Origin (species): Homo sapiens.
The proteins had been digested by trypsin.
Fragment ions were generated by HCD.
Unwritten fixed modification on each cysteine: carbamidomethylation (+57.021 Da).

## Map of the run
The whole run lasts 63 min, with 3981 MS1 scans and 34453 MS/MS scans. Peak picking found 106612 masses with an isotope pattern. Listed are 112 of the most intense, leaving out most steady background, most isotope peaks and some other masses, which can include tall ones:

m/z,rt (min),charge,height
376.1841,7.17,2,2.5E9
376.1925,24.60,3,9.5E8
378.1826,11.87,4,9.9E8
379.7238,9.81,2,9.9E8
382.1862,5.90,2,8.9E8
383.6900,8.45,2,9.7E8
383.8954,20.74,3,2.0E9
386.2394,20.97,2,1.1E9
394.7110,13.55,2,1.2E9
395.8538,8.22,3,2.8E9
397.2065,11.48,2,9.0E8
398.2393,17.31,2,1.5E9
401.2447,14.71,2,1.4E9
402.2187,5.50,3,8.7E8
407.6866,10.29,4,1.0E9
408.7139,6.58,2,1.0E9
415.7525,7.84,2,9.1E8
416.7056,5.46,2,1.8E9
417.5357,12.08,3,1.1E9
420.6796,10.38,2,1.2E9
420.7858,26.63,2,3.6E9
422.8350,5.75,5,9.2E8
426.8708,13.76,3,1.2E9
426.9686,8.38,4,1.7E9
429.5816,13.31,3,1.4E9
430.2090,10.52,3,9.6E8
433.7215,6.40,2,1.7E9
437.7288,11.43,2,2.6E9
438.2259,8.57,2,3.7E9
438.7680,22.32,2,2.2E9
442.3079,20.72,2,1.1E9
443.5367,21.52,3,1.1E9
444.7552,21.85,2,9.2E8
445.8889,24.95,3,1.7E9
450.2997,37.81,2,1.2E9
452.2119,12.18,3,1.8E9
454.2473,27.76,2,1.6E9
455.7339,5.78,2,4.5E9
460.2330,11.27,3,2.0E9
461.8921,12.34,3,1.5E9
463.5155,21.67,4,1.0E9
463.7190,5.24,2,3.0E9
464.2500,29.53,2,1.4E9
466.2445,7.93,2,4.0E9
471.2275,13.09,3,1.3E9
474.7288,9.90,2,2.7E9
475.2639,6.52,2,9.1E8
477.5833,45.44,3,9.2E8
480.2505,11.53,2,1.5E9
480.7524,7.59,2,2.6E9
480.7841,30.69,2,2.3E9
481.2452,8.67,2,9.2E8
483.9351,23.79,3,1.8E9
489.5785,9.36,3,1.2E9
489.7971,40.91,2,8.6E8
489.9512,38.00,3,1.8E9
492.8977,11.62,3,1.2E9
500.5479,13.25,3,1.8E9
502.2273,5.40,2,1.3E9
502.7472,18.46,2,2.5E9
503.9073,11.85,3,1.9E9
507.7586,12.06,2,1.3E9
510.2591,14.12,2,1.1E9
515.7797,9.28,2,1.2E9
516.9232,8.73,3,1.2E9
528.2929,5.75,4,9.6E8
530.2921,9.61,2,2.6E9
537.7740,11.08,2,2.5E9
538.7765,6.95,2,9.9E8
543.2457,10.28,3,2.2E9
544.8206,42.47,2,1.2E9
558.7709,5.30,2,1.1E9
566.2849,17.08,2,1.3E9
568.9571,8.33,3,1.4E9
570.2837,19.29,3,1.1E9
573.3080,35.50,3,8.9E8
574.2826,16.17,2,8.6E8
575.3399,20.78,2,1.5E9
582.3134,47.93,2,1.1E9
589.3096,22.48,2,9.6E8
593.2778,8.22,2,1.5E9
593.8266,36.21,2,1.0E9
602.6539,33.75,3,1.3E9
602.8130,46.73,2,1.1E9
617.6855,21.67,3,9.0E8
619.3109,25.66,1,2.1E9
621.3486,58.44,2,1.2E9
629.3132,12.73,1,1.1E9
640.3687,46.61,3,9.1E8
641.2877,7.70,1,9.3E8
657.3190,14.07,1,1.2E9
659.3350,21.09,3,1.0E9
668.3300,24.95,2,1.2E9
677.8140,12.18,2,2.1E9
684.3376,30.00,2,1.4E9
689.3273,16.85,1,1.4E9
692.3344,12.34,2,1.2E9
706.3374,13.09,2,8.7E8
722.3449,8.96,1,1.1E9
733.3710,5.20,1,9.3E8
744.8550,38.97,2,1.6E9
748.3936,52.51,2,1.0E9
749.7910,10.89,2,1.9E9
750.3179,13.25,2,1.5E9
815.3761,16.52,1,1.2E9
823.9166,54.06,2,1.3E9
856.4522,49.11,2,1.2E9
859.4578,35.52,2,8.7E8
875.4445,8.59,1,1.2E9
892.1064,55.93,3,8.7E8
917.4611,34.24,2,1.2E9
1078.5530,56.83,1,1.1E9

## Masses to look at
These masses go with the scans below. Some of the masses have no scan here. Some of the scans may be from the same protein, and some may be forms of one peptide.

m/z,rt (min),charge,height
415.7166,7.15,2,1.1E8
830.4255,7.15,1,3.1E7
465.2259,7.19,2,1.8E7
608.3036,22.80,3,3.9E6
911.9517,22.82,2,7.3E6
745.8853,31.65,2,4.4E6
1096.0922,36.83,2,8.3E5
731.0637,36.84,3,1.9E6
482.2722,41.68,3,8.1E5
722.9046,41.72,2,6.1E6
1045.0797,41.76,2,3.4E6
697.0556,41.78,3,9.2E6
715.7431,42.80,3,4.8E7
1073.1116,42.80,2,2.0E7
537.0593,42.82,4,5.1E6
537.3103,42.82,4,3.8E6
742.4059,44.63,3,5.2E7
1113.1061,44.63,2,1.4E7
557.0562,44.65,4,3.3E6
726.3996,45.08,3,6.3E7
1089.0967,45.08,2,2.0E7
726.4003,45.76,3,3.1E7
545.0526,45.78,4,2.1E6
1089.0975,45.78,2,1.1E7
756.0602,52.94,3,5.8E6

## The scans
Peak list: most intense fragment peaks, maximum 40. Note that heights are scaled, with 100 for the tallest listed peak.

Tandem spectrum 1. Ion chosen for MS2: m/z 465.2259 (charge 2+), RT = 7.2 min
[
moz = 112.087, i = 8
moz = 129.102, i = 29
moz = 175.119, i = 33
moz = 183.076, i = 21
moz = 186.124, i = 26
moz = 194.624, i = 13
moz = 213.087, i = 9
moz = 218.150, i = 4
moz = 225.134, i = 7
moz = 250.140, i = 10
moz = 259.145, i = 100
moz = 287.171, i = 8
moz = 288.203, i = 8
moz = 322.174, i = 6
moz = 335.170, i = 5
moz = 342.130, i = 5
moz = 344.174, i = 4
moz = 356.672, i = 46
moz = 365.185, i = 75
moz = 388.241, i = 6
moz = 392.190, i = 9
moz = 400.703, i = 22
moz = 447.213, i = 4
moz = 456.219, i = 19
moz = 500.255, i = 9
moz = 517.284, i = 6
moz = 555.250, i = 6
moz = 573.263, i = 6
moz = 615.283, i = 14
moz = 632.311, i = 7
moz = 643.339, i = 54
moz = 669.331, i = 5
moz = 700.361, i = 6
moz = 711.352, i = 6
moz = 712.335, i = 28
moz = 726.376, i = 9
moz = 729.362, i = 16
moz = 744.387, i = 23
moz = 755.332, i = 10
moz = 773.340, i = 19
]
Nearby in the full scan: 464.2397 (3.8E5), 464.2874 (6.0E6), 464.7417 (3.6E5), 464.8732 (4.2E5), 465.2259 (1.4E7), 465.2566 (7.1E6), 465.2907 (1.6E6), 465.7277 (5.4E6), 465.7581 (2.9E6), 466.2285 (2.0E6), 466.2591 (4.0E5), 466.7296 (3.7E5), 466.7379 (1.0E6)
Fragment annotation:
175.119 → y1
388.241 → y3
517.284 → y4
259.145 → y4^2+
632.311 → y5
729.362 → y6
365.185 → y6^2+
400.703 → y7^2+
755.332 → b7
500.255 → y4-NH3
250.140 → y4-H2O^2+
615.283 → y5-NH3
711.352 → y6-H2O
712.335 → y6-NH3
356.672 → y6-NH3^2+
392.190 → y7-NH3^2+
183.076 → b2-H2O
456.219 → p-H2O^2+
213.087 → int(PD)
342.130 → int(PDE)
555.250 → int(PDEGR)
112.087 → immonium R-NH3
Match: (+42.01)-SAPDEGRR
Estimated confidence: 99%

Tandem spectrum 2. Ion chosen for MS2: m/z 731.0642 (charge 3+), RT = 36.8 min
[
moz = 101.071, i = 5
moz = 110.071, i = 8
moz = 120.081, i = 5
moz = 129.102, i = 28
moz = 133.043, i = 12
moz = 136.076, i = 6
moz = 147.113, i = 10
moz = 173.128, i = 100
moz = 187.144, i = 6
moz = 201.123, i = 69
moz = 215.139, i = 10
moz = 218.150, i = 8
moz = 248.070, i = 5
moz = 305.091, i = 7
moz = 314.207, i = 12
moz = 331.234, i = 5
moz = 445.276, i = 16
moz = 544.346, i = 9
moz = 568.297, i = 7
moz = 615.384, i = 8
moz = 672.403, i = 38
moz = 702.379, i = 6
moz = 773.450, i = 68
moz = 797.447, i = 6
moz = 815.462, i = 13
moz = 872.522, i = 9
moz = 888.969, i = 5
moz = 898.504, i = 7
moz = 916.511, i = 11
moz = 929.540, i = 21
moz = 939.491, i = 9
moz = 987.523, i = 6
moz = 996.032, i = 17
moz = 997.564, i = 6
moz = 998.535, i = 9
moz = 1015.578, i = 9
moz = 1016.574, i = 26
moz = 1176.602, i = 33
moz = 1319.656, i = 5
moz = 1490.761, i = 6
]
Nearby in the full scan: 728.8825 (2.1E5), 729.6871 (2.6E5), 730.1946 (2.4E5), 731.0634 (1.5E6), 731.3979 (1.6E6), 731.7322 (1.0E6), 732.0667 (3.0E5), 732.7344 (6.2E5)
Fragment annotation:
147.113 → y1
218.150 → y2
331.234 → y3
445.276 → y4
544.346 → y5
615.384 → y6
672.403 → y7
773.450 → y8
872.522 → y9
929.540 → y10
1016.574 → y11
1176.602 → y12
1490.761 → y15
888.969 → y18^2+
939.491 → y19^2+
996.032 → y20^2+
201.123 → b2
314.207 → b3
815.462 → b8
916.511 → b9
1015.578 → b10
1319.656 → b13
987.523 → b20^2+
129.102 → y1-H2O
797.447 → b8-H2O
898.504 → b9-H2O
997.564 → b10-H2O
173.128 → a2
187.144 → int(LT-CO)
215.139 → int(LT)
248.070 → int(CS)
305.091 → int(CSG)
133.043 → immonium C(cam)
Match: TVLTGTKNTVCSGVTGAVNLAK
Estimated confidence: 99%

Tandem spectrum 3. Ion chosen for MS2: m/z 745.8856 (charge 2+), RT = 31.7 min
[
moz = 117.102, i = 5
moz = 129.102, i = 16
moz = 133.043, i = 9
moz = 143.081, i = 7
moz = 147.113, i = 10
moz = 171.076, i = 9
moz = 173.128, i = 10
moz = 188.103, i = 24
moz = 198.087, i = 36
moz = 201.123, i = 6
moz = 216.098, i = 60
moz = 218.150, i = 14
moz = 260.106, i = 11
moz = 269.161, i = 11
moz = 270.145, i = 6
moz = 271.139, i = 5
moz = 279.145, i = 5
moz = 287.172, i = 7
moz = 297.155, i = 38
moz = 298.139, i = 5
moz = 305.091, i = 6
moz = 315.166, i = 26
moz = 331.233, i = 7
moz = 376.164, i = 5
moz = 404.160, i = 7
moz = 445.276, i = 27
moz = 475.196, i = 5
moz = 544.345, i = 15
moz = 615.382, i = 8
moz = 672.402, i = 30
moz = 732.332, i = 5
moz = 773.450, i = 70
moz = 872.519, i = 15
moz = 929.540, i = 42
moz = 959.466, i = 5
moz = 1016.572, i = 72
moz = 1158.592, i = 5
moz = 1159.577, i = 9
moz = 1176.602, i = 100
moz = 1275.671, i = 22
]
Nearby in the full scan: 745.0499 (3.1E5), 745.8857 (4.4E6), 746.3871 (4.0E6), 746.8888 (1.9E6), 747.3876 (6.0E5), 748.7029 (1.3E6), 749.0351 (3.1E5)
Compared with scan 2, the neutral mass is about 700.41 Da lighter. The peaks in common include that scan's y5, y6, y7, y8, y9, y10, y11 and y12. Moved by the same mass: scan 2's b9 to 216.098 (b2 here), b10 to 315.166 (b3 here).
Fragment annotation:
147.113 → y1
218.150 → y2
331.233 → y3
445.276 → y4
544.345 → y5
615.382 → y6
672.402 → y7
773.450 → y8
872.519 → y9
929.540 → y10
1016.572 → y11
1176.602 → y12
1275.671 → y13
216.098 → b2
315.166 → b3
475.196 → b4
129.102 → y1-H2O
201.123 → y2-NH3
1158.592 → y12-H2O
1159.577 → y12-NH3
198.087 → b2-H2O
297.155 → b3-H2O
298.139 → b3-NH3
188.103 → a2
287.172 → a3
260.106 → int(VC)
305.091 → int(CSG)
404.160 → int(VCSG)
133.043 → immonium C(cam)
Match: NTVCSGVTGAVNLAK
Estimated confidence: 99%

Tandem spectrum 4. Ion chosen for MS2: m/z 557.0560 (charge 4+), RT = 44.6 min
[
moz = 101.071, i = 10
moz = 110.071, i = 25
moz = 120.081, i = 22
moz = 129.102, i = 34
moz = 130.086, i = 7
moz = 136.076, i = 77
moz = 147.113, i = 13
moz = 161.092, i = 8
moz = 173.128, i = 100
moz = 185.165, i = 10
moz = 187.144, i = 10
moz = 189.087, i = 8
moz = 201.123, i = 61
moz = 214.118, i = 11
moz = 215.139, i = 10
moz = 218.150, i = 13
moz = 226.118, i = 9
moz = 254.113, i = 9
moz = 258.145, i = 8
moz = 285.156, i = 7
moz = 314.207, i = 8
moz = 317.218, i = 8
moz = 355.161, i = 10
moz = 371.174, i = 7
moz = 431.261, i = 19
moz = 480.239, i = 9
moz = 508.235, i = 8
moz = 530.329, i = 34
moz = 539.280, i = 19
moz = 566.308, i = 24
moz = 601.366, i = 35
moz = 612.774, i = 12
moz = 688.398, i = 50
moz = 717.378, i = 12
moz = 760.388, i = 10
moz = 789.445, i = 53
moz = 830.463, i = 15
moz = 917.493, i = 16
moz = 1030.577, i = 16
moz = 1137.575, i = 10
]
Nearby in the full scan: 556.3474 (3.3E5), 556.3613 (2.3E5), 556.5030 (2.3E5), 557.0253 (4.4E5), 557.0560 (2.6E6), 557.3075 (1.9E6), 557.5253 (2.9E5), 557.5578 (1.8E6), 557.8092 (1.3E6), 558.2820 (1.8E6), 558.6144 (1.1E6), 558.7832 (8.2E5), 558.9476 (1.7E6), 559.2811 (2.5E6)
Fragment annotation:
147.113 → y1
218.150 → y2
317.218 → y3
431.261 → y4
530.329 → y5
601.366 → y6
688.398 → y7
789.445 → y8
201.123 → b2
314.207 → b3
917.493 → b9
1030.577 → b10
129.102 → y1-H2O
130.086 → y1-NH3
173.128 → a2
161.092 → int(TS-CO)
187.144 → int(LT-CO)
189.087 → int(TS)
214.118 → int(VN)
215.139 → int(LT)
258.145 → int(GVT)
285.156 → int(AVN)
136.076 → immonium Y
Match: TVLTGTKDTIYSGVTSAVNVAK
Estimated confidence: 99%

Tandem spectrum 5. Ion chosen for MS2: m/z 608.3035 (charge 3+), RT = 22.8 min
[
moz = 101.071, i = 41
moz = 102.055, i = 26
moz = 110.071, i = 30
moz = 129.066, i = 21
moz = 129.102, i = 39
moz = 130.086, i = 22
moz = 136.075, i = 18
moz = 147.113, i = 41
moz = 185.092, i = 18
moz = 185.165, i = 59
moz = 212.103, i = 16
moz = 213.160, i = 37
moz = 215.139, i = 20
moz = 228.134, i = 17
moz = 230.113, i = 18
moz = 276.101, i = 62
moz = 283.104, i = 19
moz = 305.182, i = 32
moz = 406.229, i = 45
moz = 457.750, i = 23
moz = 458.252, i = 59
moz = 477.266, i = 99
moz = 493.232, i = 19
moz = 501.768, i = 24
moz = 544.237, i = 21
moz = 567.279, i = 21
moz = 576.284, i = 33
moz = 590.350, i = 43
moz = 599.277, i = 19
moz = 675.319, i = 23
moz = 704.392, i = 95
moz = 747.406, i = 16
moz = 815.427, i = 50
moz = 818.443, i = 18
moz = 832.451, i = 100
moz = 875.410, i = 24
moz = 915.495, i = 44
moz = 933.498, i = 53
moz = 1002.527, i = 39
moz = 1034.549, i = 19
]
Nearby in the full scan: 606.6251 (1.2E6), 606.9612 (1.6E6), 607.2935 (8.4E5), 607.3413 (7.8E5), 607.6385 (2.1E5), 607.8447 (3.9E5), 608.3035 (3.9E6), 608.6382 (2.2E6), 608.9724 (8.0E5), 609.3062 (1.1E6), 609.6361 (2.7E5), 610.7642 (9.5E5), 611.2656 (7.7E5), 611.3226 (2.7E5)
Fragment annotation:
147.113 → y1
305.182 → y3
406.229 → y4
477.266 → y5
590.350 → y6
704.392 → y7
832.451 → y8
933.498 → y9
1034.549 → y10
129.066 → b2
276.101 → b3
675.319 → b7
129.102 → y1-H2O
130.086 → y1-NH3
815.427 → y8-NH3
915.495 → y9-H2O
458.252 → y9-H2O^2+
212.103 → b3-CH4SO
101.071 → a2
228.134 → int(LN)
230.113 → int(QT)
Match: GAM(+15.99)QTGLNTTQNIATGTK
Estimated confidence: 99%

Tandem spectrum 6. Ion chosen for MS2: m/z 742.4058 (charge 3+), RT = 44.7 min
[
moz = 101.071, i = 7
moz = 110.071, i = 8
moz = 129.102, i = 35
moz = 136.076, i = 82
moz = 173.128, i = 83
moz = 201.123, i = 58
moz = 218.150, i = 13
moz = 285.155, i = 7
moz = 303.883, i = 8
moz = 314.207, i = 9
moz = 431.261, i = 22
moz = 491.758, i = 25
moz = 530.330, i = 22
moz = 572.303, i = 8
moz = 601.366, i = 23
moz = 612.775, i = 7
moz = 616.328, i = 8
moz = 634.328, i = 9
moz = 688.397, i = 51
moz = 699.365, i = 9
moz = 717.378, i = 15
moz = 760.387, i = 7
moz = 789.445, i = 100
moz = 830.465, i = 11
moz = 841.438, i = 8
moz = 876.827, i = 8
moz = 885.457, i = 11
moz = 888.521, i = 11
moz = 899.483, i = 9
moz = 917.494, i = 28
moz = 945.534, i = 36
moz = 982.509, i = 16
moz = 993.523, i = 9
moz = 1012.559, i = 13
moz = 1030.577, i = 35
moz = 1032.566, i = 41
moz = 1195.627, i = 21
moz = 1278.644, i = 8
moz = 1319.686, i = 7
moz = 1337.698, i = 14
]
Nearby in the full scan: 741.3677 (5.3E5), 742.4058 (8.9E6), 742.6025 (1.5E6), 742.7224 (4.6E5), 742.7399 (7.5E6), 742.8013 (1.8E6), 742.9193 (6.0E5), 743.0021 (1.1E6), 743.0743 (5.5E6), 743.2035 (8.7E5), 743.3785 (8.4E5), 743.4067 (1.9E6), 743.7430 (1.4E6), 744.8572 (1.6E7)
Same neutral mass as scan 4, at another charge and at about the same time. Shared peaks include scan 4's b9, b10, y2, y4, y5, y6, y7 and y8.
Fragment annotation:
218.150 → y2
431.261 → y4
530.330 → y5
601.366 → y6
688.397 → y7
789.445 → y8
888.521 → y9
945.534 → y10
1032.566 → y11
1195.627 → y12
201.123 → b2
314.207 → b3
917.494 → b9
1030.577 → b10
1337.698 → b13
129.102 → y1-H2O
899.483 → b9-H2O
1012.559 → b10-H2O
1319.686 → b13-H2O
173.128 → a2
285.155 → int(AVN)
136.076 → immonium Y
Match: TVLTGTKDTIYSGVTSAVNVAK
Estimated confidence: 99%

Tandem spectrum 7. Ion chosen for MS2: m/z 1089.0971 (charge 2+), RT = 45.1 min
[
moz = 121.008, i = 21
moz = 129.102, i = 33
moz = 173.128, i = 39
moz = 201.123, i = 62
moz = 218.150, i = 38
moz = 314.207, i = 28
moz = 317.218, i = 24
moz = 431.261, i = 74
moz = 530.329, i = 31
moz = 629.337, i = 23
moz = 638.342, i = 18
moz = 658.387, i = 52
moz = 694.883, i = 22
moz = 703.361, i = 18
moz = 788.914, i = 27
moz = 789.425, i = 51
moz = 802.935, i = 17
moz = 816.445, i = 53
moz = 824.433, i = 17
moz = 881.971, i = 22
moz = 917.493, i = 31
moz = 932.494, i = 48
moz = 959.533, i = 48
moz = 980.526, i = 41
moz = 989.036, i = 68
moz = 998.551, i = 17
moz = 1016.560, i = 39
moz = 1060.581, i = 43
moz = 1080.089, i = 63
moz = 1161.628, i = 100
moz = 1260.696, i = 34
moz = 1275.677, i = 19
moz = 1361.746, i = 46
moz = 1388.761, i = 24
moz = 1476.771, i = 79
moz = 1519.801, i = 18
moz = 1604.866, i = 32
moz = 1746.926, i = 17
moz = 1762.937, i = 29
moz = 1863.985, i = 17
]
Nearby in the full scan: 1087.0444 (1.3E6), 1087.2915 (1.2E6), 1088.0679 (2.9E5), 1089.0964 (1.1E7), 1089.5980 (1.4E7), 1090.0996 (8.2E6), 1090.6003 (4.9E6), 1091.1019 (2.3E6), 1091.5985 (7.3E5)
Fragment annotation:
218.150 → y2
317.218 → y3
431.261 → y4
530.329 → y5
658.387 → y7
789.425 → y8
959.533 → y10
1060.581 → y11
1161.628 → y12
1260.696 → y13
1361.746 → y14
1476.771 → y15
1604.866 → y16
802.935 → y16^2+
1762.937 → y18
881.971 → y18^2+
1863.985 → y19
932.494 → y19^2+
989.036 → y20^2+
201.123 → b2
314.207 → b3
816.445 → b8
917.493 → b9
1016.560 → b10
1275.677 → b13
638.342 → b13^2+
1388.761 → b14
694.883 → b14^2+
1519.801 → b15
788.914 → b16^2+
824.433 → b17^2+
1746.926 → b18
980.526 → b20^2+
129.102 → y1-H2O
998.551 → b10-H2O
629.337 → b13-H2O^2+
173.128 → a2
1080.089 → p-H2O^2+
Match: TVLTGTKDTVTTGLMGAVNVAK
Estimated confidence: 99%

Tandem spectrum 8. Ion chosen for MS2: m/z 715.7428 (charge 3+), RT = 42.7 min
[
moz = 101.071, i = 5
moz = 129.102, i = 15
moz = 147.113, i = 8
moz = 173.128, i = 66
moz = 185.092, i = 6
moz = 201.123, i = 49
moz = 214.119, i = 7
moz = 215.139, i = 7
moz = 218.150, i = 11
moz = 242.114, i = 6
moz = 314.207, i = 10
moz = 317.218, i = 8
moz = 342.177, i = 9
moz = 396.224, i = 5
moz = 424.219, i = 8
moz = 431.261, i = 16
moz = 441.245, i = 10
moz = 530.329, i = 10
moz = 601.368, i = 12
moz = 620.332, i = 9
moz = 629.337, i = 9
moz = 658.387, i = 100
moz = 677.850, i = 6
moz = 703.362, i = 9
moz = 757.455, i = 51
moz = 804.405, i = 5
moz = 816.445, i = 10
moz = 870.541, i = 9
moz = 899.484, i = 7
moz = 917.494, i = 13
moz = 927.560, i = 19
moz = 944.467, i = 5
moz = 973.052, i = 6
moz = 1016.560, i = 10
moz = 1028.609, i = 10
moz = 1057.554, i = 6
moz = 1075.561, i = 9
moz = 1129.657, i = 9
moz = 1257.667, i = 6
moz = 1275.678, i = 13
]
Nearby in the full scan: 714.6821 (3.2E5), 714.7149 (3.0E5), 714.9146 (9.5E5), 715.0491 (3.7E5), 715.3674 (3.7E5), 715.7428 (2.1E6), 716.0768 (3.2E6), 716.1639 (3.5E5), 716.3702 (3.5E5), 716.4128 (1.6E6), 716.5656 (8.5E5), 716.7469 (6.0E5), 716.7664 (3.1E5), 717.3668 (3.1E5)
Fragment annotation:
147.113 → y1
218.150 → y2
317.218 → y3
431.261 → y4
530.329 → y5
601.368 → y6
658.387 → y7
757.455 → y8
870.541 → y9
927.560 → y10
1028.609 → y11
1129.657 → y12
973.052 → y20^2+
201.123 → b2
314.207 → b3
816.445 → b8
917.494 → b9
1016.560 → b10
1275.678 → b13
129.102 → y1-H2O
899.484 → b9-H2O
1257.667 → b13-H2O
629.337 → b13-H2O^2+
173.128 → a2
214.119 → int(VN)
215.139 → int(LT)
342.177 → int(GAVN)
Match: TVLTGTKDTVTTGLVGAVNVAK
Estimated confidence: 99%

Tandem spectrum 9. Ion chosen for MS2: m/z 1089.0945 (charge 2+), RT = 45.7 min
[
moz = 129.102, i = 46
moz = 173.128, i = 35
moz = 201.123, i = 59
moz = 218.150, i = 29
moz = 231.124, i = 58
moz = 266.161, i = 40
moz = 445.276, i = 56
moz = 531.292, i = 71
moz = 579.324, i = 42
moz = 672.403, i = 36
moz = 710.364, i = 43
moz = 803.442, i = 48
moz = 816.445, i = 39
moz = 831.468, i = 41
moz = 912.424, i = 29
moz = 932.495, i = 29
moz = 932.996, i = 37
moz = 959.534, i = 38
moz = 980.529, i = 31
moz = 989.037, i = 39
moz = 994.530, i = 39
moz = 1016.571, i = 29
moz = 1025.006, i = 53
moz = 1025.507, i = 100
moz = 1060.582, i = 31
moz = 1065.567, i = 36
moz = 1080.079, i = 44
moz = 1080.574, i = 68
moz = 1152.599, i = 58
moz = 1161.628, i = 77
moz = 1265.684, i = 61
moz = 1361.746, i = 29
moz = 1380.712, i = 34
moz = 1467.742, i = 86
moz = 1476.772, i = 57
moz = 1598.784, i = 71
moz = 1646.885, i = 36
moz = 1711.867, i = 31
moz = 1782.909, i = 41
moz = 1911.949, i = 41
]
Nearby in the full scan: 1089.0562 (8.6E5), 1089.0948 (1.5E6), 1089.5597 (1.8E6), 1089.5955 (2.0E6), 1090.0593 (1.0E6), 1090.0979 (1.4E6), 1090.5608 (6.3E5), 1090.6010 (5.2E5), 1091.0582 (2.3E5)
Fragment annotation:
218.150 → y2
445.276 → y4
672.403 → y7
803.442 → y8
959.534 → y10
1060.582 → y11
1161.628 → y12
1361.746 → y14
1476.772 → y15
932.495 → y19^2+
989.037 → y20^2+
201.123 → b2
816.445 → b8
1016.571 → b10
980.529 → b20^2+
129.102 → y1-H2O
173.128 → a2
1080.574 → p-NH3^2+
932.996 → y19^2+ iso1
Match: TVLTGTKDTVTTGVMGAVNLAK
Estimated confidence: 99%

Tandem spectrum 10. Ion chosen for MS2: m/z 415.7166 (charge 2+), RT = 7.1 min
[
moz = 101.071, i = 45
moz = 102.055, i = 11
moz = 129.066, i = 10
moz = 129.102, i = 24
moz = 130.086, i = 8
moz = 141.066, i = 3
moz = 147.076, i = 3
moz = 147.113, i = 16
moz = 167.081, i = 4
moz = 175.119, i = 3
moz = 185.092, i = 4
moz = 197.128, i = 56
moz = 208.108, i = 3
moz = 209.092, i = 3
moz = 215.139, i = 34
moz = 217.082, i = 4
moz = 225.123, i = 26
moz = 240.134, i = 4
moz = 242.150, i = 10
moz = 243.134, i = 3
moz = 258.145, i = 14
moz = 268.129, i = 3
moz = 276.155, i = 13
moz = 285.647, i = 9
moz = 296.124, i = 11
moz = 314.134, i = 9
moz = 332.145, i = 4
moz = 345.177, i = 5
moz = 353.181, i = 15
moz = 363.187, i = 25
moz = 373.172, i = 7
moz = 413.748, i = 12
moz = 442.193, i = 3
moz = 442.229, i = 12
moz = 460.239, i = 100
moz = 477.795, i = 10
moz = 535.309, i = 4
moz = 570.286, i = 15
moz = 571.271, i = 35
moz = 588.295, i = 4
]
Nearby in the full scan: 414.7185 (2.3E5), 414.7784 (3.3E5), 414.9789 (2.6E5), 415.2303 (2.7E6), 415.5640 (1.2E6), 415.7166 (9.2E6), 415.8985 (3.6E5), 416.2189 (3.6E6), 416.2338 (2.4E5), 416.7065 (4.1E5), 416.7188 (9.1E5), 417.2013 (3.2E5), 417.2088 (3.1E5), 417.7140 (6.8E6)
Fragment annotation:
147.113 → y1
276.155 → y2
363.187 → y3
460.239 → y4
588.295 → y5
243.134 → b2
129.102 → y1-H2O
130.086 → y1-NH3
258.145 → y2-H2O
345.177 → y3-H2O
442.229 → y4-H2O
570.286 → y5-H2O
571.271 → y5-NH3
285.647 → y5-H2O^2+
225.123 → b2-H2O
353.181 → b3-H2O
102.055 → a1
215.139 → a2
167.081 → int(PS-H2O)
185.092 → int(PS)
217.082 → int(SE)
242.150 → int(LQ)
296.124 → int(PSE-H2O)
314.134 → int(PSE)
442.193 → int(QPSE)
101.071 → immonium Q
Match: ELQPSEK
Estimated confidence: 99%

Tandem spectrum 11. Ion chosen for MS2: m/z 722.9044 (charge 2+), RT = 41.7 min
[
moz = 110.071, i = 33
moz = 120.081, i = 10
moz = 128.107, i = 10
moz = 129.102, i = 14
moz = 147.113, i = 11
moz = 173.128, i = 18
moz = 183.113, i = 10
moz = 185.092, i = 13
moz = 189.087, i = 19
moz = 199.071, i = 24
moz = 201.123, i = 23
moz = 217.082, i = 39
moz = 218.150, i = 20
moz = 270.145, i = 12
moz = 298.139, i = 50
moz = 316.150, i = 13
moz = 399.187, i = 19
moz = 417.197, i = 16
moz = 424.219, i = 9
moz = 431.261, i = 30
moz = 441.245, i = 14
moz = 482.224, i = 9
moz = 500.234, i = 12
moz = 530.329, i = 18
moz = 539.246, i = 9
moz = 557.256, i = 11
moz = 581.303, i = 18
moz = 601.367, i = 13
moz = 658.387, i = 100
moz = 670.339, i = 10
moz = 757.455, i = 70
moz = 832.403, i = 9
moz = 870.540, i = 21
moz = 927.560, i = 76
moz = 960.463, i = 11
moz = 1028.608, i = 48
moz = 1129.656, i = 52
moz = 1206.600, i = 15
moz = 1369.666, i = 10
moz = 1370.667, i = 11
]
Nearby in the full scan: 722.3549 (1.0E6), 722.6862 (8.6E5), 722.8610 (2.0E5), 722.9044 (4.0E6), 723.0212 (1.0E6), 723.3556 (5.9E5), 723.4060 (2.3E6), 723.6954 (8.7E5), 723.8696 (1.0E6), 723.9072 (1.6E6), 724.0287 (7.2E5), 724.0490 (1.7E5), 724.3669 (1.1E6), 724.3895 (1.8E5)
Relative to scan 8, the neutral mass is about 700.41 Da lighter. Recurring here: scan 8's y5, y6, y7, y8, y9, y10, y11 and y12. Moved by the same mass: that scan's b9 to 217.082 (b2 here), b10 to 316.150 (b3 here).
Fragment annotation:
147.113 → y1
218.150 → y2
431.261 → y4
530.329 → y5
601.367 → y6
658.387 → y7
757.455 → y8
870.540 → y9
927.560 → y10
1028.608 → y11
1129.656 → y12
217.082 → b2
316.150 → b3
417.197 → b4
129.102 → y1-H2O
201.123 → y2-NH3
199.071 → b2-H2O
298.139 → b3-H2O
399.187 → b4-H2O
500.234 → b5-H2O
557.256 → b6-H2O
670.339 → b7-H2O
189.087 → a2
Match: DTVTTGLVGAVNVAK
Estimated confidence: 99%
Apparently also in the isolation window: VTSEELHYFVQNHFTSAR [z=3] - y5 581.303, y7 832.403, y8 960.463, y10 1206.600, y11 1369.666

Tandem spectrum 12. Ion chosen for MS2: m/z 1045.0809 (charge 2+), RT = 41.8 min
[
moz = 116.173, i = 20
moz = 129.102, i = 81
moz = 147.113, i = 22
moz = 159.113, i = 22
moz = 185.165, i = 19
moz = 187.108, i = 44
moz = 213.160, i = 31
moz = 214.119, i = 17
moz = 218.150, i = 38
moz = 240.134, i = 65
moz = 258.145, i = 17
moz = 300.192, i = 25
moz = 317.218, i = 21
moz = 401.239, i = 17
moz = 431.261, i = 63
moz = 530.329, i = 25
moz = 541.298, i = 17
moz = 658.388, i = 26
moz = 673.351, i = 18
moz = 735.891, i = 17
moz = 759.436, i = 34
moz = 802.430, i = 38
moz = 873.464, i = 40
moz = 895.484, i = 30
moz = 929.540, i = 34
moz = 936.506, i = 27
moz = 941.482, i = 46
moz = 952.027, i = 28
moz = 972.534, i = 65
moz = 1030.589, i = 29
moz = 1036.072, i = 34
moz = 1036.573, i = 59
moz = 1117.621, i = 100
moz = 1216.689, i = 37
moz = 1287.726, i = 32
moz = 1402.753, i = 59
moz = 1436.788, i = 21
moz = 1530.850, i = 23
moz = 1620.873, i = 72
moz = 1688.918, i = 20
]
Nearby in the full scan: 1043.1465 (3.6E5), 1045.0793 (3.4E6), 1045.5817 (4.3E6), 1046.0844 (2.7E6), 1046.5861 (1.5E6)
Fragment annotation:
147.113 → y1
218.150 → y2
317.218 → y3
431.261 → y4
530.329 → y5
658.388 → y7
759.436 → y8
929.540 → y10
1030.589 → y11
1117.621 → y12
1216.689 → y13
1287.726 → y14
1402.753 → y15
1530.850 → y16
1688.918 → y18
895.484 → y19^2+
952.027 → y20^2+
187.108 → b2
300.192 → b3
401.239 → b4
802.430 → b8
873.464 → b9
972.534 → b10
936.506 → b20^2+
129.102 → y1-H2O
541.298 → b6-H2O
735.891 → b16-H2O^2+
159.113 → a2
1036.072 → p-H2O^2+
1036.573 → p-NH3^2+
185.165 → int(VL-CO)
213.160 → int(VL)
214.119 → int(VN)
240.134 → int(AVS-H2O)
258.145 → int(AVS)
Match: SVLTGTKDAVSTGLTGAVNVAK
Estimated confidence: 99%

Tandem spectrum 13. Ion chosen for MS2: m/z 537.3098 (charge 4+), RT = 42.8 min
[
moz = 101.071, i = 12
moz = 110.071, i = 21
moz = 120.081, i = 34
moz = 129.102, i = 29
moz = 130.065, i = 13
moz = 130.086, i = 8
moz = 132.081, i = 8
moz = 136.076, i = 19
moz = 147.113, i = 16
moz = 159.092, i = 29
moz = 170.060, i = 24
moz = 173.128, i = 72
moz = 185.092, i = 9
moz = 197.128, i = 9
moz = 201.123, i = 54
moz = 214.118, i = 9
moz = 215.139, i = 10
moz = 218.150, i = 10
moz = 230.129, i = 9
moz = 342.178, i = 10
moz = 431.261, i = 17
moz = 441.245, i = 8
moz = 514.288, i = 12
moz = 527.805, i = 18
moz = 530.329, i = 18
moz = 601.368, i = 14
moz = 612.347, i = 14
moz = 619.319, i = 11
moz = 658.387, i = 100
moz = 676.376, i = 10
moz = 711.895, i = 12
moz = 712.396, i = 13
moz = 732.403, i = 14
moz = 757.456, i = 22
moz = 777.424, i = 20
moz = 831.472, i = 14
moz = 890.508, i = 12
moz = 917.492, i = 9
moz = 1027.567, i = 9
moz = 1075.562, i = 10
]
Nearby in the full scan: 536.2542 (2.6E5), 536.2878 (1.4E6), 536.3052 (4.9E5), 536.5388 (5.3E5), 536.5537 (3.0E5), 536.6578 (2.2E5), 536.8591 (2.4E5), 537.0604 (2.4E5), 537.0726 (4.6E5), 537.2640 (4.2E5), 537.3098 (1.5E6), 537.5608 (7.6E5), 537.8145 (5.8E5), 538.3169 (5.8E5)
Fragment annotation:
147.113 → y1
218.150 → y2
431.261 → y4
530.329 → y5
601.368 → y6
658.387 → y7
757.456 → y8
201.123 → b2
917.492 → b9
129.102 → y1-H2O
130.086 → y1-NH3
173.128 → a2
197.128 → int(LT-H2O)
214.118 → int(VN)
215.139 → int(LT)
342.178 → int(GAVN)
Match: TVLTGTKDTVTTGLVGAVNVAK picked at isotope +1
Estimated confidence: 90%

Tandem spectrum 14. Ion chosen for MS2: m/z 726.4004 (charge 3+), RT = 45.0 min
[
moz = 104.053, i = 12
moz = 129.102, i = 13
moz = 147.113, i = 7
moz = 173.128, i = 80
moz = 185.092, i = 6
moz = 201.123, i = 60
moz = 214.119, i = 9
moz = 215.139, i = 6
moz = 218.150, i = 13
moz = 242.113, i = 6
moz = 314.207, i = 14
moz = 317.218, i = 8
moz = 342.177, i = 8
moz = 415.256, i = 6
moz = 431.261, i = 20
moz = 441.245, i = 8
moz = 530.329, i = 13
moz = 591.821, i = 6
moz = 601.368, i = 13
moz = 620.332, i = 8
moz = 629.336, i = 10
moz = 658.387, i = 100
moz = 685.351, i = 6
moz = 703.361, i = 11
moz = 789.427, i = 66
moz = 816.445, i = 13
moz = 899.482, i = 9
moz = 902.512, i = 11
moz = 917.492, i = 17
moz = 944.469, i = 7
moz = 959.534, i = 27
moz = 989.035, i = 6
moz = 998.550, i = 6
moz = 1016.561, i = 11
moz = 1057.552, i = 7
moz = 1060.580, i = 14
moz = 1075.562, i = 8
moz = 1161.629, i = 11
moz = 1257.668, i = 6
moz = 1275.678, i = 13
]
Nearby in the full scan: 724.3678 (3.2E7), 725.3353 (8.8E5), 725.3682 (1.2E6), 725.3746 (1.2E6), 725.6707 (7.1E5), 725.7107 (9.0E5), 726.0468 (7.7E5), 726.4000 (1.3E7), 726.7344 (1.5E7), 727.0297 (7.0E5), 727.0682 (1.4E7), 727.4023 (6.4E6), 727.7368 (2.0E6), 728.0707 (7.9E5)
Same neutral mass as scan 7, at another charge and at about the same time. Recurring here: that scan's y4, y5, y7, y8, y10, y11, y12 and y20^2+.
Fragment annotation:
147.113 → y1
218.150 → y2
317.218 → y3
431.261 → y4
530.329 → y5
601.368 → y6
658.387 → y7
789.427 → y8
902.512 → y9
959.534 → y10
1060.580 → y11
1161.629 → y12
989.035 → y20^2+
201.123 → b2
314.207 → b3
415.256 → b4
816.445 → b8
917.492 → b9
1016.561 → b10
1275.678 → b13
129.102 → y1-H2O
899.482 → b9-H2O
998.550 → b10-H2O
1257.668 → b13-H2O
629.336 → b13-H2O^2+
173.128 → a2
214.119 → int(VN)
215.139 → int(LT)
342.177 → int(GAVN)
104.053 → immonium M
Match: TVLTGTKDTVTTGLMGAVNVAK
Estimated confidence: 99%

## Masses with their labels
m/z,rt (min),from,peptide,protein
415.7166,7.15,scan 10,ELQPSEK,PLIN4
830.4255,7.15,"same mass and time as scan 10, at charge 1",ELQPSEK,PLIN4
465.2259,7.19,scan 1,(+42.01)-SAPDEGRR,PLIN4
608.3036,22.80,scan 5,GAM(+15.99)QTGLNTTQNIATGTK,PLIN4
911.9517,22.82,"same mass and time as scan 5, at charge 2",GAM(+15.99)QTGLNTTQNIATGTK,PLIN4
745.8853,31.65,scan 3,NTVCSGVTGAVNLAK,PLIN4
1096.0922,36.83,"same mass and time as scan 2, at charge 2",TVLTGTKNTVCSGVTGAVNLAK,PLIN4
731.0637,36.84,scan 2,TVLTGTKNTVCSGVTGAVNLAK,PLIN4
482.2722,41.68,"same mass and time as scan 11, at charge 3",DTVTTGLVGAVNVAK,PLIN4
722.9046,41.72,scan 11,DTVTTGLVGAVNVAK,PLIN4
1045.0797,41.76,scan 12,SVLTGTKDAVSTGLTGAVNVAK,PLIN4
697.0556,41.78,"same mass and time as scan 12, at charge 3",SVLTGTKDAVSTGLTGAVNVAK,PLIN4
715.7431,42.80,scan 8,TVLTGTKDTVTTGLVGAVNVAK,PLIN4
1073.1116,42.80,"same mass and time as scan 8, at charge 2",TVLTGTKDTVTTGLVGAVNVAK,PLIN4
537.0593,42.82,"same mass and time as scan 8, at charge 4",TVLTGTKDTVTTGLVGAVNVAK,PLIN4
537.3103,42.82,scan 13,TVLTGTKDTVTTGLVGAVNVAK picked at isotope +1,PLIN4
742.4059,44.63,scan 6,TVLTGTKDTIYSGVTSAVNVAK,PLIN4
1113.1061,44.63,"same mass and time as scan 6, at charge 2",TVLTGTKDTIYSGVTSAVNVAK,PLIN4
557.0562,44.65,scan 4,TVLTGTKDTIYSGVTSAVNVAK,PLIN4
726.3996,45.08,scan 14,TVLTGTKDTVTTGLMGAVNVAK,PLIN4
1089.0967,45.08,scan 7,TVLTGTKDTVTTGLMGAVNVAK,PLIN4
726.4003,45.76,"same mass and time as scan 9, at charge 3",TVLTGTKDTVTTGVMGAVNLAK,PLIN4
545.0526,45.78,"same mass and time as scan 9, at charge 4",TVLTGTKDTVTTGVMGAVNLAK,PLIN4
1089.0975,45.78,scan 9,TVLTGTKDTVTTGVMGAVNLAK,PLIN4
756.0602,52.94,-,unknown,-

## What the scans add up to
- Scans 1, 2, 3, 4, 5, 6, 7, 8, 9, 10, 11, 12, 13 and 14: 11 peptides of Perilipin-4 (PLIN4, Q96Q06). These scans cover residues 2-9, 80-86, 196-217, 361-382, 416-433, 493-514, 592-613, 625-646 and 691-712 of its 1371 residues.